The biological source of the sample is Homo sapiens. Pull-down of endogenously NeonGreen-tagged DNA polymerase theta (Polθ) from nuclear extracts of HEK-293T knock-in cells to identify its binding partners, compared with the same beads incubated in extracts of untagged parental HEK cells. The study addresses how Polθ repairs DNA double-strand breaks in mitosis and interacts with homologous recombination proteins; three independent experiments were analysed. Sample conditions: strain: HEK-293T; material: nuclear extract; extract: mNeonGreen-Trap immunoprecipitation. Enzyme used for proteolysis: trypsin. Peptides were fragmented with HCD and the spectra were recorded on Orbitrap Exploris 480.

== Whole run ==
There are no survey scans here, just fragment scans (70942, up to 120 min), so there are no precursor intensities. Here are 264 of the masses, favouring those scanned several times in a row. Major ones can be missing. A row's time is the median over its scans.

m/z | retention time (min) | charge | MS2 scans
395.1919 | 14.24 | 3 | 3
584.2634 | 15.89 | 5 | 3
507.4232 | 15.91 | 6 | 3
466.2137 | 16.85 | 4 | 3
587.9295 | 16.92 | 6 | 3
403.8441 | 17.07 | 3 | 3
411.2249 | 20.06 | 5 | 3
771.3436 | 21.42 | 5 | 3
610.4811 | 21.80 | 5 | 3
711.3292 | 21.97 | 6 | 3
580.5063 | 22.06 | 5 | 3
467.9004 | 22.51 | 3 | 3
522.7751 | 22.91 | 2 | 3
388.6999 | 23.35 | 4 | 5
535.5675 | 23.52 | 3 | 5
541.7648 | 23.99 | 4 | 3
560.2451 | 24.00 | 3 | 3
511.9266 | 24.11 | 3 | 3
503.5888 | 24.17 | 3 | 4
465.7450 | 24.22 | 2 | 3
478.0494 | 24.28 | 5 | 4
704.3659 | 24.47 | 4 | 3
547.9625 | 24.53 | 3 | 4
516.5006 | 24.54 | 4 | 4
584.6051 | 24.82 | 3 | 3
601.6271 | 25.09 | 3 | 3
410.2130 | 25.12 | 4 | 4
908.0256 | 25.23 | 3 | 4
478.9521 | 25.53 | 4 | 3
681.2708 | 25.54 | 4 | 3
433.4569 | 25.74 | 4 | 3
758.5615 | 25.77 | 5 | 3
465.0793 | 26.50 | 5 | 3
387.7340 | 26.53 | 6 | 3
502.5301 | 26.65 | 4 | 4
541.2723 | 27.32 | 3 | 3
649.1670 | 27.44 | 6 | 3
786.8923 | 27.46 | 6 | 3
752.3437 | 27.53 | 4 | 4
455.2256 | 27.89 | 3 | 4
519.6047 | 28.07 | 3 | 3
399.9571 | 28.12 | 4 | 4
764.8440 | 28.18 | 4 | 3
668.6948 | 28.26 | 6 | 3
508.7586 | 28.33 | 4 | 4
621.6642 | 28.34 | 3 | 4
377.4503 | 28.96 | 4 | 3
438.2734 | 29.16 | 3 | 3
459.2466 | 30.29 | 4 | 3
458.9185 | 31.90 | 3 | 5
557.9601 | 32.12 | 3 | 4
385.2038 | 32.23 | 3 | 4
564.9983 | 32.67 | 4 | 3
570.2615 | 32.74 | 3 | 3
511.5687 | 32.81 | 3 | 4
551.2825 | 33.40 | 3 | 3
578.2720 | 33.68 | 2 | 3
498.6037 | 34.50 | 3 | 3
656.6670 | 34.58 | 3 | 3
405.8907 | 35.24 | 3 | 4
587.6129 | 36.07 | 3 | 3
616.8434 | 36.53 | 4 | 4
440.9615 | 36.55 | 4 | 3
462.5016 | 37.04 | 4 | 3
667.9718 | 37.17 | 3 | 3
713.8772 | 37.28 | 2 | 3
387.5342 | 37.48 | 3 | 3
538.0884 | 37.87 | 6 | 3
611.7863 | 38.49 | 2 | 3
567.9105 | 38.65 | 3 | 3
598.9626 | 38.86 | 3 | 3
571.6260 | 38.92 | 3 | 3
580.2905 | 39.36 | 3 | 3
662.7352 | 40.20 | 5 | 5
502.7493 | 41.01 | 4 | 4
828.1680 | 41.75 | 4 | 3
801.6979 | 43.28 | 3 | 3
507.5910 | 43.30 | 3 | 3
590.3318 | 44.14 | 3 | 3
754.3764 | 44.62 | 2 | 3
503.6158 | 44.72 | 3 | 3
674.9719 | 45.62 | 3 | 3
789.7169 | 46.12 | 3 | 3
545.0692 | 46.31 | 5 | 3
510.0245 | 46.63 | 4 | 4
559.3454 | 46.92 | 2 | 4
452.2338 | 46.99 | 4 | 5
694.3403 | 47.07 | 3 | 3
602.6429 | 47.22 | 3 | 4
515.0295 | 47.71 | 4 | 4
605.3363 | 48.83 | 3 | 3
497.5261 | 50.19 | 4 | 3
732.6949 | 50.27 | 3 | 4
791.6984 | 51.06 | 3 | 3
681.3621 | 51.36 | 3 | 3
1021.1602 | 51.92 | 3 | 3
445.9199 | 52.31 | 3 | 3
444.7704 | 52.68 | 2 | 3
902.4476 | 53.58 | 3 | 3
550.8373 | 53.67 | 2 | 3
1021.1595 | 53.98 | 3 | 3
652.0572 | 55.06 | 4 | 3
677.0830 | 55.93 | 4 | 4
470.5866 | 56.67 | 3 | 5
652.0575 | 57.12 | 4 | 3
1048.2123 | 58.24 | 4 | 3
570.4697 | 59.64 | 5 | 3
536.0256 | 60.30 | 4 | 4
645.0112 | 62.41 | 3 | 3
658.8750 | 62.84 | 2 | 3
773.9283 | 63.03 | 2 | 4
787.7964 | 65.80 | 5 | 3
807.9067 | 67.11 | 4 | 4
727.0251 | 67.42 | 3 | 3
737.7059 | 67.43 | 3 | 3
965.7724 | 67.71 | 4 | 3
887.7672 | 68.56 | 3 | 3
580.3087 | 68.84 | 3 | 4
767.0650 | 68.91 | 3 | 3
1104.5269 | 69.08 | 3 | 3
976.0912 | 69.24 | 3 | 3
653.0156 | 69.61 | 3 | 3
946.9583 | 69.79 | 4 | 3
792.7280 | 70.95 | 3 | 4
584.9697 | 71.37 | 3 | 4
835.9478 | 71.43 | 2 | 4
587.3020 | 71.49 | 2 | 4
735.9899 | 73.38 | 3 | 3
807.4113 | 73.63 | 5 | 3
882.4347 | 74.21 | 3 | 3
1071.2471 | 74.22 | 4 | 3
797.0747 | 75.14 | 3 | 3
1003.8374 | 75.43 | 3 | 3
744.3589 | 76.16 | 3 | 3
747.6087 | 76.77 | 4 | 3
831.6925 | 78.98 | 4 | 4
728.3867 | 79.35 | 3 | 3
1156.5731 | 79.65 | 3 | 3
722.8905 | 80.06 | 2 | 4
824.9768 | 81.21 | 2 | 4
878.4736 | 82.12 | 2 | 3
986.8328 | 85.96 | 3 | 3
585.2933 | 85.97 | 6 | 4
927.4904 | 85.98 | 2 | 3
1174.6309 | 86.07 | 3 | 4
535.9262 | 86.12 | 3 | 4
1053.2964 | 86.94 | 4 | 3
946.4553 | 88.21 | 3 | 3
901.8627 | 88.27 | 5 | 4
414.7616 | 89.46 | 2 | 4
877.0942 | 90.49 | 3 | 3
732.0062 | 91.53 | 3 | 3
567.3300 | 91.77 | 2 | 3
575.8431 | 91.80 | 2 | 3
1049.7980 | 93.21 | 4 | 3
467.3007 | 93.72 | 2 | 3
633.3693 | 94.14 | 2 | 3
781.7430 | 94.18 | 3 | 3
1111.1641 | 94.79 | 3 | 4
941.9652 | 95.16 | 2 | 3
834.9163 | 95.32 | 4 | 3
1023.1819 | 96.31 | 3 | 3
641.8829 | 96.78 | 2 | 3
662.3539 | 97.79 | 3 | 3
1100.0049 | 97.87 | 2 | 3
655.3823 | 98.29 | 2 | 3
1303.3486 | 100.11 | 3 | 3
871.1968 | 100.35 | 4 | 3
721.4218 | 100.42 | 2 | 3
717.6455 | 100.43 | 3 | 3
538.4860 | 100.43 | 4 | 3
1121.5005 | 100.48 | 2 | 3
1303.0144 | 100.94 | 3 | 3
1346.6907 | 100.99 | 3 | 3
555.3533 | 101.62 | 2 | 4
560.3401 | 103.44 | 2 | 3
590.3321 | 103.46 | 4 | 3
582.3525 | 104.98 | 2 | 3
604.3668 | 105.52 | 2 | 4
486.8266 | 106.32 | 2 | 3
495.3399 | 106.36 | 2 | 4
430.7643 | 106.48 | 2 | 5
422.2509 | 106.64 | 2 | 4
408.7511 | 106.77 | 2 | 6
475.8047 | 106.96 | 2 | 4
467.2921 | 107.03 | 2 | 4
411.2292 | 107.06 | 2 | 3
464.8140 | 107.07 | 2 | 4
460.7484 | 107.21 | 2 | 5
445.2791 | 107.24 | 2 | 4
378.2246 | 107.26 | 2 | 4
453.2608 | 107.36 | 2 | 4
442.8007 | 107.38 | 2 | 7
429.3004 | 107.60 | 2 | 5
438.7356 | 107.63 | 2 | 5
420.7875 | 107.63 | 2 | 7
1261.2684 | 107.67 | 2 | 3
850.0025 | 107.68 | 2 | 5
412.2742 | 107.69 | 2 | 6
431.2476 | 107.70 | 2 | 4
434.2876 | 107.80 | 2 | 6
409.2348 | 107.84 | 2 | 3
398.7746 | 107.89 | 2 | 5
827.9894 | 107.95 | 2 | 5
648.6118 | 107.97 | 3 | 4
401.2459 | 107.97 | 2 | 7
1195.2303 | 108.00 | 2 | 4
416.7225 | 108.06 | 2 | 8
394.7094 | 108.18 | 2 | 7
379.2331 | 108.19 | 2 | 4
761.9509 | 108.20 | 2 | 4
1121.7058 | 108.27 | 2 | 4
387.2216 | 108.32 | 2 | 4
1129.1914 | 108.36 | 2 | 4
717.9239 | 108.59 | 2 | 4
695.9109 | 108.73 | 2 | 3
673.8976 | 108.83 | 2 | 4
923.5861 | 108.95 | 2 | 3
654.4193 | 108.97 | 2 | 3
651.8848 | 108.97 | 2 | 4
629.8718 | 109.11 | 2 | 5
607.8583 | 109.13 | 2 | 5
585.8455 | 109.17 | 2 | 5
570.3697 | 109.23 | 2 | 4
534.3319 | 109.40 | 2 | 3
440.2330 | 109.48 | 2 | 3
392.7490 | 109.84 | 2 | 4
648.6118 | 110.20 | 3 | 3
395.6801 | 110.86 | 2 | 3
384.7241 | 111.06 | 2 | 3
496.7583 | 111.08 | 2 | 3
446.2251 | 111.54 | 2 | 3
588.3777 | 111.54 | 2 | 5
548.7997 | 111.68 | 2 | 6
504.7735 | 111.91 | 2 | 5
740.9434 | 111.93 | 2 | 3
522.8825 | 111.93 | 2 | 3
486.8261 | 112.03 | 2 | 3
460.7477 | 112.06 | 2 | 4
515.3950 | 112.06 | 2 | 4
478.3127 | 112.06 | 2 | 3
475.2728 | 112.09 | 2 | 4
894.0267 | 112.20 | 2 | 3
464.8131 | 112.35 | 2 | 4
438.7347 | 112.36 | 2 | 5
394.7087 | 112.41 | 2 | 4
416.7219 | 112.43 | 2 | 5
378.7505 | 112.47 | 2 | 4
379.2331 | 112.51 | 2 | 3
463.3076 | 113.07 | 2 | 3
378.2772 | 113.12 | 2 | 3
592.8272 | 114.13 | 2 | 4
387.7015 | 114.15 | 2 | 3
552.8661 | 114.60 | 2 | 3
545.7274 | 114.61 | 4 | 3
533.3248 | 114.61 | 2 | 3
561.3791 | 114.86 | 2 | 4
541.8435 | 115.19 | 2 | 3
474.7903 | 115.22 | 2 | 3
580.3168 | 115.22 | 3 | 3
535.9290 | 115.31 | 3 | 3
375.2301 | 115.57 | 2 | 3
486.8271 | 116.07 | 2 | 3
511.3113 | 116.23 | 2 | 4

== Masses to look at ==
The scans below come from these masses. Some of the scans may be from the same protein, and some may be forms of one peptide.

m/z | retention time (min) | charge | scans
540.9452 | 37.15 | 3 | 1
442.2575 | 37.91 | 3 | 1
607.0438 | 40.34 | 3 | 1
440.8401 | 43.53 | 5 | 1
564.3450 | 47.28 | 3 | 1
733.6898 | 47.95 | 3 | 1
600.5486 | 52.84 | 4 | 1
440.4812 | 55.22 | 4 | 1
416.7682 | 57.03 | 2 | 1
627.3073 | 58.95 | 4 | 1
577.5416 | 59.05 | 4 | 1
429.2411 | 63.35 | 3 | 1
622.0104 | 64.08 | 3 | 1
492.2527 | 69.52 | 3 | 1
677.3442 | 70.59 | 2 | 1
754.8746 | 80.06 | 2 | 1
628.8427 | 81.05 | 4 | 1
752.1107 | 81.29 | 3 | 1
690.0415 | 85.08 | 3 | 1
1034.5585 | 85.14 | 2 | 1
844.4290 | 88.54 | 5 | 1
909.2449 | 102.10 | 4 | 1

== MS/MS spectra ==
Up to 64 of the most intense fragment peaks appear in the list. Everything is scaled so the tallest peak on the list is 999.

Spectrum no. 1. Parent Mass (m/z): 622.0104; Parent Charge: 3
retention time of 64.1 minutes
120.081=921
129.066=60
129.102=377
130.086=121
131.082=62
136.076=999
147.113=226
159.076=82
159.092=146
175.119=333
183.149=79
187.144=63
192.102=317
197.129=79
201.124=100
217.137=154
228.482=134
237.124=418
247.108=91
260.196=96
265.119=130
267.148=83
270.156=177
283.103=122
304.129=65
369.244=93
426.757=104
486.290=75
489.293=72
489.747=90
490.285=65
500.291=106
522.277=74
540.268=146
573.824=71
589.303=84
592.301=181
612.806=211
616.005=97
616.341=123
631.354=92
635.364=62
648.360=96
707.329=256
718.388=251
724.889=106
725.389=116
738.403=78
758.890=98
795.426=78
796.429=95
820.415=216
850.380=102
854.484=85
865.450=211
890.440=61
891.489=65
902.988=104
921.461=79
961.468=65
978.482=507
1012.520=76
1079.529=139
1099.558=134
Suggested sequence: RRPEILSFFSTNLQR
ID confidence: 0.99
From: Integrator complex subunit 1 (INTS1, Q8N201)
Peak identities: F immonium 120.081, y1 175.119, y6 718.388, y7 865.450, b4++ 270.156, y9 1099.558, p-NH3+++ 616.341, b12++ iso1 725.389, b8++ 500.291, b12++ 724.889, b7++ 426.757, p-H2O+++ 616.005, y5 631.354, y8 1012.520, b4-NH3 522.277, b9++ 573.824, b5-NH3 635.364

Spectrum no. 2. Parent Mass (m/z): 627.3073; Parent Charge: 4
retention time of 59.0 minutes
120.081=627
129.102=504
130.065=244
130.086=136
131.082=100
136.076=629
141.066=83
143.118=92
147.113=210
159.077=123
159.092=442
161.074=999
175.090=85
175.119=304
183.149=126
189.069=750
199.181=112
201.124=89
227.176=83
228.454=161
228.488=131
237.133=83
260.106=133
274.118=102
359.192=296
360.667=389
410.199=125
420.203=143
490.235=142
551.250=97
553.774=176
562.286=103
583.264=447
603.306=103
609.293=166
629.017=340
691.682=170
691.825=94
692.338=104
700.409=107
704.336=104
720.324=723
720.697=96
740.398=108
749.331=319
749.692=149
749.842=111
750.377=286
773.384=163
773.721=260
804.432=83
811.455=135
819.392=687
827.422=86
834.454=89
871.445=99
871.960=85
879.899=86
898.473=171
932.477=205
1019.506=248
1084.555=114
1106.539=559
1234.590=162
Suggested sequence: GMASSPGR[Dimethyl]GGISWQSSIVHYMNR
ID confidence: 0.75
From: Chromobox protein homolog 2 (CBX2, Q14781), if the peptide is right
Peak identities: a2 161.074, b2 189.069, y5 720.324, y6 819.392, Y immonium 136.076, y9 1106.539, y4 583.264, W immonium 159.092, y5++ 360.667, y1 175.119, y21+++ iso1 773.721, y8 1019.506, y7 932.477, y9++ 553.774, y18+++ 691.682, y10-NH3++ 609.293, y21+++ 773.384, y10 1234.590, y3 420.203, b3 260.106, y6++ 410.199, int. AS 159.077, int. SW 274.118, int. AS-CO 131.082, y19+++ 720.697, int. IS 201.124, int. AS-H2O 141.066, int. VH 237.133

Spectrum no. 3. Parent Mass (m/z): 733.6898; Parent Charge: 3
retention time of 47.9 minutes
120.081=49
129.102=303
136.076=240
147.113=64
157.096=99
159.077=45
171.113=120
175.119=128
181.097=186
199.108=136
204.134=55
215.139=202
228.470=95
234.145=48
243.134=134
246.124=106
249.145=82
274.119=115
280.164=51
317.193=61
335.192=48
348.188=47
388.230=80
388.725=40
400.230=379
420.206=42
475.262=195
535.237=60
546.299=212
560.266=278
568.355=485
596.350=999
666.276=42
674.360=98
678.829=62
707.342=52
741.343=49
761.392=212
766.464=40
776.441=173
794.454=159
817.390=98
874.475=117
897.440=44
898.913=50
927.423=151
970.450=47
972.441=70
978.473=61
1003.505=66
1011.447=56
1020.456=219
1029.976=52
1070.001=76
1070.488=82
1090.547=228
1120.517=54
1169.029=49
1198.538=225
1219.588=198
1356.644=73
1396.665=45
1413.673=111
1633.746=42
Suggested sequence: VGVGTCGIADKPMTQYQDTSK
ID confidence: 0.90
From: Survival of motor neuron-related-splicing factor 30 (SMNDC1, O75940)
Peak identities: a2 129.102, y5-H2O 560.266, Y immonium 136.076, y10 1198.538, b2 157.096, y18++ 972.441, y1 147.113, y6 741.343, y3 335.192, y2 234.145, y8 970.450
Likely also present: RATAPVPTVGEGYGYGHESELSQASAAAR, 4+, precursor 733.86. Ions: y1 175.119, y3 317.193, y4 388.230, b4 400.230, y5 475.262, y6 546.299, b6 596.350, y7 674.360, y8 761.392, b8 794.454, y9 874.475, y11 1090.547, y12 1219.588, y13 1356.644, y14 1413.673, y16 1633.746

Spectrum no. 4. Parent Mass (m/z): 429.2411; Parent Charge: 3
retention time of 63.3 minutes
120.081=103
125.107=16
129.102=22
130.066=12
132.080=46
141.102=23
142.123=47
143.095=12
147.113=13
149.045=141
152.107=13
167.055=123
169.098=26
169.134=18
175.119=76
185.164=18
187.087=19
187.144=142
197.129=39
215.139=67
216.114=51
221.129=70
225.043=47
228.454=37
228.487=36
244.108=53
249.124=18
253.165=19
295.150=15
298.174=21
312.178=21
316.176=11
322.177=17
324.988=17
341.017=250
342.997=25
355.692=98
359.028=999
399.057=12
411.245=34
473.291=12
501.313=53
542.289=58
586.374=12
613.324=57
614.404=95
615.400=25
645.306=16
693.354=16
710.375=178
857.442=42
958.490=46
Suggested sequence: LTITFPAMVHR
ID confidence: 0.99
From: DNA-directed RNA polymerase I subunit RPA1 (POLR1A, O95602)
Peak identities: y6 710.375, a2 187.144, F immonium 120.081, y6++ 355.692, y1 175.119, b2 215.139, y4 542.289, y5 613.324, y8 958.490, y7 857.442, b2-H2O 197.129, y3 411.245, y2 312.178, y6-NH3 693.354, y2-NH3 295.150

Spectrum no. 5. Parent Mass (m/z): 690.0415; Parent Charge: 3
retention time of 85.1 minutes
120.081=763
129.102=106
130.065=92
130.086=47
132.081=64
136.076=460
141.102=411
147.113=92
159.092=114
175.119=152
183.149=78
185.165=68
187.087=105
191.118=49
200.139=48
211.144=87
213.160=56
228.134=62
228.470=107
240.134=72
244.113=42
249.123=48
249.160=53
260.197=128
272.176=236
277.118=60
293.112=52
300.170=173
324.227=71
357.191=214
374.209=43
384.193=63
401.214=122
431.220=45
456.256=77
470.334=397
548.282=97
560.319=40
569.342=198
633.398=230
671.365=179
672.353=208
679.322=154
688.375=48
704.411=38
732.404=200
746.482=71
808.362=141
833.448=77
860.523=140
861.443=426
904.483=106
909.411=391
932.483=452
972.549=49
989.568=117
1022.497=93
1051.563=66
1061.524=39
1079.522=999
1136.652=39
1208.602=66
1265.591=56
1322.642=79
Suggested sequence: VRAEIYEAFENIYPILK
ID confidence: 0.99
From: TATA-box-binding protein (TBP, P20226)
Peak identities: b2-NH3++ 120.081, Y immonium 136.076, b8 932.483, b7 861.443, y4 470.334, y5 633.398, b6 732.404, b5 569.342, y7 860.523, y2 260.197, y8 989.568, y1-H2O 129.102, a8 904.483, y1 147.113, int. PI 211.144, b11 1322.642, int. PI-CO 183.149, a7 833.448, b4 456.256, y6 746.482, int. PIL 324.227, b10 1208.602, int. NI 228.134, int. FE 277.118, int. YE 293.112, y8-NH3 972.549, int. FE-CO 249.123, int. NI-CO 200.139, y1-NH3 130.086, int. IYP 374.209, a6 704.411

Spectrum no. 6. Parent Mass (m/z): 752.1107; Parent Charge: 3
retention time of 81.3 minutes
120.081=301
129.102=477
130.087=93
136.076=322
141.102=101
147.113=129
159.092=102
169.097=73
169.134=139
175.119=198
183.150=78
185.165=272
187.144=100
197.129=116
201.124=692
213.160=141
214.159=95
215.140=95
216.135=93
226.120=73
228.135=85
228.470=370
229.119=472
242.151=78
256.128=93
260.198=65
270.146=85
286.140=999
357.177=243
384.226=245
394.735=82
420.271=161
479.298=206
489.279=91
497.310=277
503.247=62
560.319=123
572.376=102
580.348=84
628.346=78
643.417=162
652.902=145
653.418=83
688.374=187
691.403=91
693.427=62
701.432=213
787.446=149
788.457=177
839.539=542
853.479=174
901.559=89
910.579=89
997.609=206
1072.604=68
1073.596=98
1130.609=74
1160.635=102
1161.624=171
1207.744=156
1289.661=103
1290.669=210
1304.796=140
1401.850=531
Suggested sequence: DLGAPASKLPPPLSAPVAGLAALK
ID confidence: 0.99
From: Chromobox protein homolog 2 (CBX2, Q14781)
Peak identities: b3 286.140, a2 201.124, y9 839.539, y15 1401.850, y1-H2O 129.102, b2 229.119, int. PASKL 497.310, int. PASK 384.226, b4 357.177, y15++ 701.432, y11 997.609, b9 853.479, y7 643.417, y9++ 420.271, y13 1207.744, y14++ 652.902, y14 1304.796, int. PV-CO 169.134, y1 147.113, int. PV 197.129, y6 572.376, int. AP-CO 141.102, y1-NH3 130.087, int. PAS 256.128, int. SK 216.135, y10 910.579, int. VAG 228.135, int. LGA 242.151, int. GAP 226.120, int. AP 169.097, y2 260.198

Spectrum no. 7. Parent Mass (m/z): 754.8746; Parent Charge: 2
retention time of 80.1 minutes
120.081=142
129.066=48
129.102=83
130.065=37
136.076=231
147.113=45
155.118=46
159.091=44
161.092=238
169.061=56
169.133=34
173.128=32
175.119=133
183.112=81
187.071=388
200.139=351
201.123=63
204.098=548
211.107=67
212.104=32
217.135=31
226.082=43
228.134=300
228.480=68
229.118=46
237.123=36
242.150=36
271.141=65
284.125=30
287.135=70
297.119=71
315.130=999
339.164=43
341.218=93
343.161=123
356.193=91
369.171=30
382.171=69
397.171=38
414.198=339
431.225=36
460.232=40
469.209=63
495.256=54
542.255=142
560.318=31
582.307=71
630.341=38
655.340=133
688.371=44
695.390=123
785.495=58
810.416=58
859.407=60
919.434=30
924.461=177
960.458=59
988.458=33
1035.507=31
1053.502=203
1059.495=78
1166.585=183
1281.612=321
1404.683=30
Suggested sequence: NLDLENDILYMR
ID confidence: 0.99
From: Centrosomal protein of 290 kDa (CEP290, O15078)
Peak identities: a2 200.139, y10 1281.612, b2 228.134, Y immonium 136.076, y8 1053.502, y9 1166.585, y7 924.461, y1 175.119, y5 695.390, b3 343.161, y4 582.307, b2-NH3 211.107, y6 810.416

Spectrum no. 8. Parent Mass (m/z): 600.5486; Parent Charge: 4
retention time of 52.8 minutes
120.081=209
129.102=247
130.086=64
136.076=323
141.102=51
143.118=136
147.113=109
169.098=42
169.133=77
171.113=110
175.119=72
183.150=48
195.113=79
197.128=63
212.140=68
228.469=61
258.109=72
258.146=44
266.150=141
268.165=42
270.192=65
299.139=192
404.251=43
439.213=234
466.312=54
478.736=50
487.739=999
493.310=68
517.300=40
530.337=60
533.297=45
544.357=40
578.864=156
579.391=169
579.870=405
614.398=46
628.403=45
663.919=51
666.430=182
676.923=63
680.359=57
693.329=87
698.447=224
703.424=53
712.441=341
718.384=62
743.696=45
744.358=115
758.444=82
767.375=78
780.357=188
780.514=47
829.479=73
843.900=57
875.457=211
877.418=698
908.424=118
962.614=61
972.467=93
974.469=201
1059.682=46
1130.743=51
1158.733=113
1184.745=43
Suggested sequence: VAADVKEYERENVDTFEASVK
ID confidence: 0.90
From: Serine/threonine-protein kinase PRP4 homolog (PRP4K, Q13523)
Peak identities: Y immonium 136.076, y1-H2O 129.102, F immonium 120.081, a2 143.118, y15++ 908.424, b2 171.113, y1 147.113, y16++ 972.467, y20+++ 767.375, y1-NH3 130.086, y14++ 843.900, y6 680.359, y5 533.297, y19+++ 743.696, y5-H2O++ 258.146, y4 404.251
Likely also present: RIPVLSPKPVAPPAPPSSSQLCR, 4+, precursor 600.09. Ions: y1 175.119, b2 270.192, b4 466.312, b6 666.430, y8 877.418, y9 974.469, b11 1158.733

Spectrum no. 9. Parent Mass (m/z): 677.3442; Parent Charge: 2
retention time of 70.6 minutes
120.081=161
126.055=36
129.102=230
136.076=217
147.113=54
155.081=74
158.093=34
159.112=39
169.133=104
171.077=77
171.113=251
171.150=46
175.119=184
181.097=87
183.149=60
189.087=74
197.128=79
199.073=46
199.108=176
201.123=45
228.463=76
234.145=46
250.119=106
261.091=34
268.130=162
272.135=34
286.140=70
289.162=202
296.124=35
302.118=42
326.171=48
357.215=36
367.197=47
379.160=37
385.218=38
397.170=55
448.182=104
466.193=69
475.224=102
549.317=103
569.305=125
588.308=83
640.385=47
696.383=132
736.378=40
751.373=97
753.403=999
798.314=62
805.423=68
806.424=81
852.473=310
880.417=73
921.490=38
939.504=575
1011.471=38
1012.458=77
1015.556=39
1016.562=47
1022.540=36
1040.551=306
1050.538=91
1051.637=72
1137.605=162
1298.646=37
Suggested sequence: ESPTSVGFFNLR
ID confidence: 0.95
From: Chromobox protein homolog 2 (CBX2, Q14781)
Peak identities: y6 753.403, y8 939.504, y7 852.473, y9 1040.551, int. PT-CO 171.113, y1 175.119, int. PT 199.108, y10 1137.605, F immonium 120.081, y5 696.383, y10++ 569.305, y4 549.317, int. PT-H2O 181.097, a2 189.087, a3 286.140, b4-H2O 397.170, b2-H2O 199.073, y6-NH3 736.378, y3-NH3 385.218, y8-H2O 921.490, y9-H2O 1022.540, b3-H2O 296.124, y1-NH3 158.093

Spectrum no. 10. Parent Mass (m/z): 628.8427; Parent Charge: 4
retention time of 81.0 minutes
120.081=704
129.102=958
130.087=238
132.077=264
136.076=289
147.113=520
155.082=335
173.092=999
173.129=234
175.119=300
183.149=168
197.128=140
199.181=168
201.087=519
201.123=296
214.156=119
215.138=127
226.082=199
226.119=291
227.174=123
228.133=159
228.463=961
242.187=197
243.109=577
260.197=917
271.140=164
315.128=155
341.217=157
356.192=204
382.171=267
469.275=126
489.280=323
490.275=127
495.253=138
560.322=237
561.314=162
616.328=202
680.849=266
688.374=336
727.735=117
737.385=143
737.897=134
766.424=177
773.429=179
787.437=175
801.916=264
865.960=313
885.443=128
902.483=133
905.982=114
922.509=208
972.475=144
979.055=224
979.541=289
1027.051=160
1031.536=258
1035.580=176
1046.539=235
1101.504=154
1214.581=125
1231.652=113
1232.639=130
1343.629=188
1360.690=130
Suggested sequence: AENQILLKEIESLEEERLDLK
ID confidence: 0.99
From: Centrosomal protein of 290 kDa (CEP290, O15078)
Peak identities: a2 173.092, y1-H2O 129.102, y2 260.197, y1 147.113, b2 201.087, y14++ 865.960, y11++ 680.849, y13++ 801.916, y8 1031.536, y1-NH3 130.087, y16++ 979.055, y15++ 922.509, int. NQI 356.192, y10++ 616.328, y2-H2O 242.187, y17++ 1035.580, b3 315.128, y12++ 737.385, y7 902.483, y11 1360.690, int. NQIL 469.275, y10 1231.652

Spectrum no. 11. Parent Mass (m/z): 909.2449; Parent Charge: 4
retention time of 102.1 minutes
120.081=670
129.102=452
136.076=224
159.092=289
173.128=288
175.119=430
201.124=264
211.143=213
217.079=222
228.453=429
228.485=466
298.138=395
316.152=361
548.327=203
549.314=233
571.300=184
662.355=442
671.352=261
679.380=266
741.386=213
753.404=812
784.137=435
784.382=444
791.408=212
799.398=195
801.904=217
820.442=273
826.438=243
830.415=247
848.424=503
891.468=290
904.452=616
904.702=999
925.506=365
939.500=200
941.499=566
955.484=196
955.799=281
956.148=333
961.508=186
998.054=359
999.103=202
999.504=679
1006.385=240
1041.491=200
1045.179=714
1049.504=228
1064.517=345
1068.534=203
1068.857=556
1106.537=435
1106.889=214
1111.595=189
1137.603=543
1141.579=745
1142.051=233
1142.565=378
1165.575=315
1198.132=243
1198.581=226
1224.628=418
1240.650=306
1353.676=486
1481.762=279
Against scan 9, the neutral mass is about 2280.28 Da heavier. The peaks in common include scan 9's y1, y4, y6, y8 and y10.
Suggested sequence: SLIEHVFVTDVTANLITVTVKESPTSVGFFNLR
ID confidence: 0.99
From: Chromobox protein homolog 2 (CBX2, Q14781)
Peak identities: y6 753.404, b10 1141.579, F immonium 120.081, y17++ 941.499, y10 1137.603, y12 1353.676, b12-H2O++ 662.355, y1 175.119, y11 1224.628, int. VTD-H2O 298.138, b8 925.506, int. VTD 316.152, y18++ 998.054, b11 1240.650, a2 173.128, y13 1481.762, b15++ 820.442, b6 679.380, b2 201.124, b12++ 671.352, b7 826.438, y4 549.314, y13++ 741.386, y8 939.500, y20++ 1111.595, b10++ 571.300

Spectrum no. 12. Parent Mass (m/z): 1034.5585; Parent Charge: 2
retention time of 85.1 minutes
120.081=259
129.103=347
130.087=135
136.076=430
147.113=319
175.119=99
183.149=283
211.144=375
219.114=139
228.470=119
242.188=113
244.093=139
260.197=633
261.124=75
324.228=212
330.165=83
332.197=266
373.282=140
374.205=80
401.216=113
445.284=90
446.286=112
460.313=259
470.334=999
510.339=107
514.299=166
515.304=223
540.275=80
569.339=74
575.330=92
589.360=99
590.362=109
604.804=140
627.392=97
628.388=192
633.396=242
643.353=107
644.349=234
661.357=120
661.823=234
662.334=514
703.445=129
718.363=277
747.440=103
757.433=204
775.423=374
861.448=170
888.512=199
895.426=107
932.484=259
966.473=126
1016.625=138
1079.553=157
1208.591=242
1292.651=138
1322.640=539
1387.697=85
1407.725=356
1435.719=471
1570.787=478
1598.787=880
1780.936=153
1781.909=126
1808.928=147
The same neutral mass as scan 5, in a different charge state and at about the same time. Shared peaks include scan 5's b7, b8, b10, b11, y1, y2, y4 and y5.
Suggested sequence: VRAEIYEAFENIYPILK
ID confidence: 0.99
From: TATA-box-binding protein (TBP, P20226)
Peak identities: y4 470.334, b13 1598.787, y2 260.197, b11 1322.640, a13 1570.787, b12 1435.719, Y immonium 136.076, int. PI 211.144, a12 1407.725, y1-H2O 129.103, y1 147.113, int. PI-CO 183.149, b12++ 718.363, b8 932.484, F immonium 120.081, b10 1208.591, y5 633.396, b11++ 661.823, int. PIL 324.228, b7 861.448, b9 1079.553, a15 1780.936, b15 1808.928, y3 373.282, b10++ 604.804, int. AF 219.114, int. EN 244.093, y1-NH3 130.087, y2-H2O 242.188, b9++ 540.275, int. IYP 374.205, int. YP 261.124, b5 569.339

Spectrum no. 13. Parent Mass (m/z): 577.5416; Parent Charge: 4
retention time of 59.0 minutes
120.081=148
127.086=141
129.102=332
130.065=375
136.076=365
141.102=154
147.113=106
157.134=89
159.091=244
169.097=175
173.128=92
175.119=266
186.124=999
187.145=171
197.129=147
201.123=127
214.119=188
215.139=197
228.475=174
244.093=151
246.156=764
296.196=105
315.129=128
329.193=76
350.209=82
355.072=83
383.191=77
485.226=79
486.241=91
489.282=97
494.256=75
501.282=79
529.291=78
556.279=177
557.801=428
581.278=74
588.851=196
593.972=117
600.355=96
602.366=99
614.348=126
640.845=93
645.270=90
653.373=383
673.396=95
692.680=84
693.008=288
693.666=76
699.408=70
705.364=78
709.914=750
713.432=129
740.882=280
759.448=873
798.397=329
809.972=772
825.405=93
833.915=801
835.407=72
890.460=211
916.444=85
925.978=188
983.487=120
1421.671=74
Suggested sequence: NVQDAIADAEQRGEHALKDAR
ID confidence: 0.99
From: Keratin, type II cytoskeletal 2 epidermal (KRT2, P35908) (or a close relative), a common contaminant
Peak identities: a2 186.124, y15++ 833.915, y2 246.156, y14++ 798.397, y13++ 740.882, y1 175.119, y16++ 890.460, b2 214.119, y17++ 925.978, y15+++ 556.279, int. QDA 315.129, y18++ 983.487, y16+++ 593.972, y5 602.366, y4 489.282, y6 673.396, y11++ 640.845, y15-NH3++ 825.405, y12++ 705.364, y13+++ 494.256

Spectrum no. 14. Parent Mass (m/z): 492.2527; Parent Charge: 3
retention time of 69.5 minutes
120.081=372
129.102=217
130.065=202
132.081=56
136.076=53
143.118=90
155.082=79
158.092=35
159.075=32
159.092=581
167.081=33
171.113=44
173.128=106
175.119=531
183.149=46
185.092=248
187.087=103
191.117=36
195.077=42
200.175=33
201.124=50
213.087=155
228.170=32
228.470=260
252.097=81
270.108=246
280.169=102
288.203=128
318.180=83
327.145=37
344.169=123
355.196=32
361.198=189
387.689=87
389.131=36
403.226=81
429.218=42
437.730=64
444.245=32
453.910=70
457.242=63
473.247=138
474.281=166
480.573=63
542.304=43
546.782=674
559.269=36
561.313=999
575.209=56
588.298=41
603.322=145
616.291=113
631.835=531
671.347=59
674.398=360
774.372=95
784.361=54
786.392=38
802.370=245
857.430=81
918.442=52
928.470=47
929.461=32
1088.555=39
Suggested sequence: DPGIFAWEIRDR
ID confidence: 0.99
From: Paired box protein Pax-9 (PAX9, P55771) (or a close relative)
Peak identities: y8++ 546.782, W immonium 159.092, y1 175.119, y10++ 631.835, F immonium 120.081, a2 185.092, b3 270.108, b2 213.087, y9++ 603.322, y7++ 473.247, y4++ 280.169, int. GI-CO 143.118, int. GIF 318.180, b3-H2O 252.097, y6-NH3 857.430, int. PG 155.082, y11+++ 453.910, y6++ 437.730, y5-NH3 671.347, y7-NH3 928.470, int. GI 171.113, y4-NH3 542.304, y3-NH3 429.218, b2-H2O 195.077, y1-NH3 158.092
Likely also present: KVSEDGWISLWR, 3+, precursor 492.59. Ions: b2 228.170, y2 361.198, b4 444.245, y3 474.281, b5 559.269, y4 561.313, b6 616.291, y5 674.398, b7 802.370

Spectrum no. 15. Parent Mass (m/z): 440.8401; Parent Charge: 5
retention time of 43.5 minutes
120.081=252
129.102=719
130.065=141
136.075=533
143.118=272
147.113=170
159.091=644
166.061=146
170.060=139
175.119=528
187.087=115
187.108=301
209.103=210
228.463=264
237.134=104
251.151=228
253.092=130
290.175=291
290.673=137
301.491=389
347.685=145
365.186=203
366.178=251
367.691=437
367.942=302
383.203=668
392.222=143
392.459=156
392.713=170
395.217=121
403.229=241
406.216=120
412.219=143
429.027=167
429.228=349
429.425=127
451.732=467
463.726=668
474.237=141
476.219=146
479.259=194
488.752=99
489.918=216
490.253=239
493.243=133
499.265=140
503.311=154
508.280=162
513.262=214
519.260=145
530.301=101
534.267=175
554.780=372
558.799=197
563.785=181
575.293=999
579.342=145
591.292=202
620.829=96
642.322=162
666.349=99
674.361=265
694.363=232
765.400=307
Suggested sequence: AHQALPRDSVVEDLHLQNR selected as M+2
ID confidence: 0.25
From: Centrosomal protein of 290 kDa (CEP290, O15078), if the peptide is right
Peak identities: y1 175.119, b2 209.103, y4 530.301, b9++ 488.752

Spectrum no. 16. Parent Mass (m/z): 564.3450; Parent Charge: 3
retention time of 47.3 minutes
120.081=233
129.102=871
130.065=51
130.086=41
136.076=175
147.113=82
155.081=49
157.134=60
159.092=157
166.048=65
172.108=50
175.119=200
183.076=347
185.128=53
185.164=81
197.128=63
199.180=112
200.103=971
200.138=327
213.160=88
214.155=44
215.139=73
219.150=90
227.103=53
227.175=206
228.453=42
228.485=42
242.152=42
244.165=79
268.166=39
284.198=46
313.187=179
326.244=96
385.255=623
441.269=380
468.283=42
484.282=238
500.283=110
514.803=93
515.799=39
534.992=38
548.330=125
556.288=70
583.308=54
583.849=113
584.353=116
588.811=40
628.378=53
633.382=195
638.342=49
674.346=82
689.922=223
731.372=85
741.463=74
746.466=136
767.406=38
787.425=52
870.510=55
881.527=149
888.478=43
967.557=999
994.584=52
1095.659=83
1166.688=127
Suggested sequence: AQILVAKPELKDPIR
ID confidence: 0.99
From: Chromobox protein homolog 2 (CBX2, Q14781)
Peak identities: y8 967.557, b2 200.103, y3 385.255, b2-NH3 183.076, int. AK 200.138, y8++ 484.282, y12++ 689.922, int. IL 227.175, y1 175.119, y11++ 633.382, b3 313.187, y13++ 746.466, y10 1166.688, y9++ 548.330, y10++ iso1 584.353, y10++ 583.849, int. IL-CO 199.180, y4 500.283, int. ILV 326.244, int. LV 213.160, y9 1095.659, int. LV-CO 185.164, y6 741.463, y7 870.510, int. PELKD 583.308, y5 628.378, int. PE 227.103, a2 172.108, int. LVA 284.198, int. QI-CO 214.155, int. QI 242.152, int. KPEL 468.283

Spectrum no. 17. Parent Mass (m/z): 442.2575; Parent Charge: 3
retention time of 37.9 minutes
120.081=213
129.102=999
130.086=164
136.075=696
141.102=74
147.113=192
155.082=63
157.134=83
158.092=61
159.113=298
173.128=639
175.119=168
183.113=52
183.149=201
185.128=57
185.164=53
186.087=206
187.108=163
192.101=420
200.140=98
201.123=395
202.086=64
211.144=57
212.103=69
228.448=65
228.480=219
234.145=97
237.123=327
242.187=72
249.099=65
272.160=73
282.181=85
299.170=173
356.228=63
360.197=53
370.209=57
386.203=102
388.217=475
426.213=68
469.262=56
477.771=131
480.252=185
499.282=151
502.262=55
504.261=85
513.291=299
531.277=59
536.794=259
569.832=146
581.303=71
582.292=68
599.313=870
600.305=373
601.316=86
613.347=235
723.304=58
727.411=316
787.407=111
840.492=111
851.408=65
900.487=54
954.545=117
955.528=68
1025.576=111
Suggested sequence: VSLANLKPNPGSK
ID confidence: 0.99
From: Large ribosomal subunit protein uL15m (MRPL15, Q9P015)
Peak identities: y1-H2O 129.102, y6 599.313, y4 388.217, y7 727.411, y10++ 513.291, a2 159.113, y12++ 613.347, y1 147.113, int. LAN 299.170, y1-NH3 130.086, b2 187.108, y11++ 569.832, y9++ 477.771, y9 954.545, y8 840.492, y10 1025.576, int. SLAN 386.203, y2 234.145, b3-H2O 282.181, int. SLA 272.160, y6-H2O 581.303, y6-NH3 582.292, int. NLK 356.228, y4-H2O 370.209, y9-NH3++ 469.262, y5 502.262

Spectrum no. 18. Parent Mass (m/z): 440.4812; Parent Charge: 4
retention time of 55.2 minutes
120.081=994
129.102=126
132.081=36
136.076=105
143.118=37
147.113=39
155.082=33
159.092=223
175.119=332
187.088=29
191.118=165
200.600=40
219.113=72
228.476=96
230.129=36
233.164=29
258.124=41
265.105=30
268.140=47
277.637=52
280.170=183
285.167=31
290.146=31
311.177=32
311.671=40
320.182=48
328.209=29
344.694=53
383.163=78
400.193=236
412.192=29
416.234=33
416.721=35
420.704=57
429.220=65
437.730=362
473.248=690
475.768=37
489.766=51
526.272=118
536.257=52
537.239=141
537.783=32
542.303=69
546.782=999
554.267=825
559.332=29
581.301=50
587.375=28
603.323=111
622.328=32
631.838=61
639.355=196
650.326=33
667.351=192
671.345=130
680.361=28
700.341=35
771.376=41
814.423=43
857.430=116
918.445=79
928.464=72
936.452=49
Compared with scan 14, this peptide measures about 284.16 Da heavier. The peaks in common include scan 14's y1, y4++, y6++, y7++, y8++, y9++ and y10++. Moved by the same mass: scan 14's b3 to 554.267 (b5 here).
Suggested sequence: QRDPGIFAWEIRDR
ID confidence: 0.99
From: Paired box protein Pax-9 (PAX9, P55771)
Peak identities: y8++ 546.782, F immonium 120.081, b5 554.267, y7++ 473.248, y6++ 437.730, y1 175.119, b3 400.193, W immonium 159.092, a6 639.355, b6 667.351, y4++ 280.170, int. FA-CO 191.118, b5-NH3 537.239, y5-NH3 671.345, a5 526.272, y6-NH3 857.430, y9++ 603.323, b3-NH3 383.163, int. FA 219.113, y7-NH3 928.464, y4-NH3 542.303, y3-NH3 429.220, y10++ 631.838, y5++ 344.694, b5++ 277.637, b5-H2O 536.257, b2-NH3 268.140, b7 814.423, int. AW 258.124, b3++ 200.600, y5+++ 230.129, b6-NH3 650.326, int. PG 155.082, b2 285.167, y2 290.146, y4 559.332, y11++ 680.361

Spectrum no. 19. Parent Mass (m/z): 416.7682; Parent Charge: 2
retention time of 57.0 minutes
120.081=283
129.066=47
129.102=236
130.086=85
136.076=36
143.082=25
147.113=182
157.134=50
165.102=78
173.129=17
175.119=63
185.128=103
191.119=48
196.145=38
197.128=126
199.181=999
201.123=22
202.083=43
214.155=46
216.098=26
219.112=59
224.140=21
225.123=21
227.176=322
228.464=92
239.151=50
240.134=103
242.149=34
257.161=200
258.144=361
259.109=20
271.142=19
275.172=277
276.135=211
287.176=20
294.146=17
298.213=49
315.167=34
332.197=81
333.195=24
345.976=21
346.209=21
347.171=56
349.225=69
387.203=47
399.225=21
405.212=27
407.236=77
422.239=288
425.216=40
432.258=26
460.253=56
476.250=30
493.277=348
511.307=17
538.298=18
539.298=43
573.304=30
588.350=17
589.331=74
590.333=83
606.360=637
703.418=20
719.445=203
Suggested sequence: LLLAFQK
ID confidence: 0.99
From: Chromobox protein homolog 2 (CBX2, Q14781)
Peak identities: a2 199.181, y5 606.360, y2-NH3 258.144, y4 493.277, b2 227.176, y3 422.239, F immonium 120.081, y2 275.172, y1-H2O 129.102, int. FQ 276.135, y6 719.445, y2-H2O 257.161, y1 147.113, int. LA 185.128, y1-NH3 130.086, int. LAF 332.197, y5-NH3 589.331, int. AF 219.112, int. AFQ 347.171, int. LAFQ 460.253, int. LA-CO 157.134, int. LLA 298.213, int. AF-CO 191.119, y4-NH3 476.250, y3-NH3 405.212

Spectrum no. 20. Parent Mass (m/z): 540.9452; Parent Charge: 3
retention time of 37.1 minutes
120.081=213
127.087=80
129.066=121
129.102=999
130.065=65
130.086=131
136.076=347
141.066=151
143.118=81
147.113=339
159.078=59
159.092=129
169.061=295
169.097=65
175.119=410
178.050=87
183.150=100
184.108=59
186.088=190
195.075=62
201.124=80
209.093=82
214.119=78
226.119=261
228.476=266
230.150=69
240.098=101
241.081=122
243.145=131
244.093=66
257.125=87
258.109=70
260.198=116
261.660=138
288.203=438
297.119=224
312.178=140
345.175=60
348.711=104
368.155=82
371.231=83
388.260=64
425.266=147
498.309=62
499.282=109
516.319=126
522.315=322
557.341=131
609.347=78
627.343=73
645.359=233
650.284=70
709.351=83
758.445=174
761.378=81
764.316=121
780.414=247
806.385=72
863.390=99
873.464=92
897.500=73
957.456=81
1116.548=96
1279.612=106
Suggested sequence: VNKYNEDLEQQIK
ID confidence: 0.99
From: Centrosomal protein of 290 kDa (CEP290, O15078)
Peak identities: y1-H2O 129.102, Y immonium 136.076, y1 147.113, y5 645.359, y6 758.445, y1-NH3 130.086, y4 516.319, y2 260.198, y4-NH3 499.282, y10 1279.612, b7 863.390, y9 1116.548, y7 873.464, y3-NH3 371.231, y12++ 761.378, b2 214.119, y5-H2O 627.343, y3 388.260

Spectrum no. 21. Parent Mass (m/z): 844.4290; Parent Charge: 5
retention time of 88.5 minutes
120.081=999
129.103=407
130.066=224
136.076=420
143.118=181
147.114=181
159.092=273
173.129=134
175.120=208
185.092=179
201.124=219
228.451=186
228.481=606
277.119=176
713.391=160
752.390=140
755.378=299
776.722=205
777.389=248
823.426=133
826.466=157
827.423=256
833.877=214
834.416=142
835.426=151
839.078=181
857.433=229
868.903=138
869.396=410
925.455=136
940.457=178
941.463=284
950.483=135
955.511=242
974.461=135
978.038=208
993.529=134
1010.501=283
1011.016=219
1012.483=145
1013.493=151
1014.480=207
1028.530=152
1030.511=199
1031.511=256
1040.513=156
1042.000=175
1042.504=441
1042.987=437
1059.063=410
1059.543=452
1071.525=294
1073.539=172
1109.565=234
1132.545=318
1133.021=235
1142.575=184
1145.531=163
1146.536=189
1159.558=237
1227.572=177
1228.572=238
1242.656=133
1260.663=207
Suggested sequence: KDLQEVIELTKDLLSTQPSETLASSDSFASTQPTHSWK
ID confidence: 0.90
From: Survival of motor neuron-related-splicing factor 30 (SMNDC1, O75940)
Peak identities: F immonium 120.081, y1-H2O 129.103, y21++ 1132.545, y6 755.378, y9 1071.525, W immonium 159.092, b8 955.511, b17++ 978.038, y10 1142.575, y1 147.114, b6 713.391, b7 826.466, y16++ 868.903, y17++ 925.455, y27+++ 974.461

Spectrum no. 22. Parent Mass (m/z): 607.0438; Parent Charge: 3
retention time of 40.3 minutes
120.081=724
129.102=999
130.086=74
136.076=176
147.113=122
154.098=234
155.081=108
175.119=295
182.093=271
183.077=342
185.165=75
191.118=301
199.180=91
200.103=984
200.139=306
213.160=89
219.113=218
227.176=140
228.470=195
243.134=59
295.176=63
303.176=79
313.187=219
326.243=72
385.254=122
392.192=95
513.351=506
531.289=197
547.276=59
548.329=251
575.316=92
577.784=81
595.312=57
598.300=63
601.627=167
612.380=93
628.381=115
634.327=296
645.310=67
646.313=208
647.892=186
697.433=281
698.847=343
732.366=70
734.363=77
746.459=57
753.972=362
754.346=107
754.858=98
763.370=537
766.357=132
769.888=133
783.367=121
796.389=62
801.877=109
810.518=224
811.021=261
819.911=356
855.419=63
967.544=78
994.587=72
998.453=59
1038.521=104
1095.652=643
Compared with scan 16, the neutral mass is about 128.10 Da heavier. Shared peaks include scan 16's b2 and b3. Shifted by that mass, divided by the ion's charge: that scan's y3 to 513.351 (y4 here), y4 to 628.381 (y5 here), y8 to 1095.652 (y9 here), y8++ to 548.329 (y9++ here), y9++ to 612.380 (y10++ here).
Suggested sequence: AQILVAKPELKDPIRK
ID confidence: 0.99
From: Chromobox protein homolog 2 (CBX2, Q14781)
Peak identities: y1-H2O 129.102, b2 200.103, y9 1095.652, y4 513.351, y13++ 753.972, b2-NH3 183.077, y3-NH3++ 200.139, y12++ 697.433, b2-H2O 182.093, y14++ iso1 811.021, y9++ 548.329, y14++ 810.518, b3 313.187, y11++ 647.892, y1 147.113, y5 628.381, y10++ 612.380, y1-NH3 130.086, int. ILV 326.243, b3-H2O 295.176

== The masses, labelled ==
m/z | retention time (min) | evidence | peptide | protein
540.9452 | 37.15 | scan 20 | VNKYNEDLEQQIK | CEP290
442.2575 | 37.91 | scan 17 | VSLANLKPNPGSK | MRPL15
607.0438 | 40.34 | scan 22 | AQILVAKPELKDPIRK | CBX2
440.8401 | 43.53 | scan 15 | AHQALPRDSVVEDLHLQNR selected as M+2 (only a guess) | CEP290, if the peptide is right
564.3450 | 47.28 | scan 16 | AQILVAKPELKDPIR | CBX2
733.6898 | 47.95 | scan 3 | VGVGTCGIADKPMTQYQDTSK | SMNDC1
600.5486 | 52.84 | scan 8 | VAADVKEYERENVDTFEASVK | PRP4K
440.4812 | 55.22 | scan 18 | QRDPGIFAWEIRDR | PAX9
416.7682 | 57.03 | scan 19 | LLLAFQK | CBX2
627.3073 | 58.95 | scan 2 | GMASSPGR[Dimethyl]GGISWQSSIVHYMNR (uncertain) | CBX2, if the peptide is right
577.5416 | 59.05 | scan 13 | NVQDAIADAEQRGEHALKDAR | KRT2 (or a close relative), a contaminant
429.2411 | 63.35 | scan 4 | LTITFPAMVHR | POLR1A
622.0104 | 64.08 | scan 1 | RRPEILSFFSTNLQR | INTS1
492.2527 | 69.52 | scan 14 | DPGIFAWEIRDR | PAX9 (or a close relative)
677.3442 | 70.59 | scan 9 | ESPTSVGFFNLR | CBX2
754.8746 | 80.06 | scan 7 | NLDLENDILYMR | CEP290
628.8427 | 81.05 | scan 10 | AENQILLKEIESLEEERLDLK | CEP290
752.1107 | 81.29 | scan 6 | DLGAPASKLPPPLSAPVAGLAALK | CBX2
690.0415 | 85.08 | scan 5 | VRAEIYEAFENIYPILK | TBP
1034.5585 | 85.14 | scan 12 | VRAEIYEAFENIYPILK | TBP
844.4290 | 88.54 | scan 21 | KDLQEVIELTKDLLSTQPSETLASSDSFASTQPTHSWK | SMNDC1
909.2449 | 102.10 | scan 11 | SLIEHVFVTDVTANLITVTVKESPTSVGFFNLR | CBX2

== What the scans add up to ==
- Scans 3 and 21: 2 peptides of Survival of motor neuron-related-splicing factor 30 (SMNDC1, O75940). These scans cover residues 37-74 and 209-229 of its 238 residues.
- Scans 6, 9, 11, 16, 19 and 22: 6 peptides of Chromobox protein homolog 2 (CBX2, Q14781). These scans cover residues 54-60, 147-162, 192-215 and 498-530 of its 532 residues. Scan 2 may belong here too.
- Scans 7, 10 and 20: 3 peptides of Centrosomal protein of 290 kDa (CEP290, O15078). These scans cover residues 533-553, 1993-2004 and 2310-2322 of its 2479 residues. Scan 15 may belong here too.
- Scans 14 and 18: 2 peptides of Paired box protein Pax-9 (PAX9, P55771). These scans cover residues 92-105 of its 341 residues. 1 of the peptides could also come from a close relative.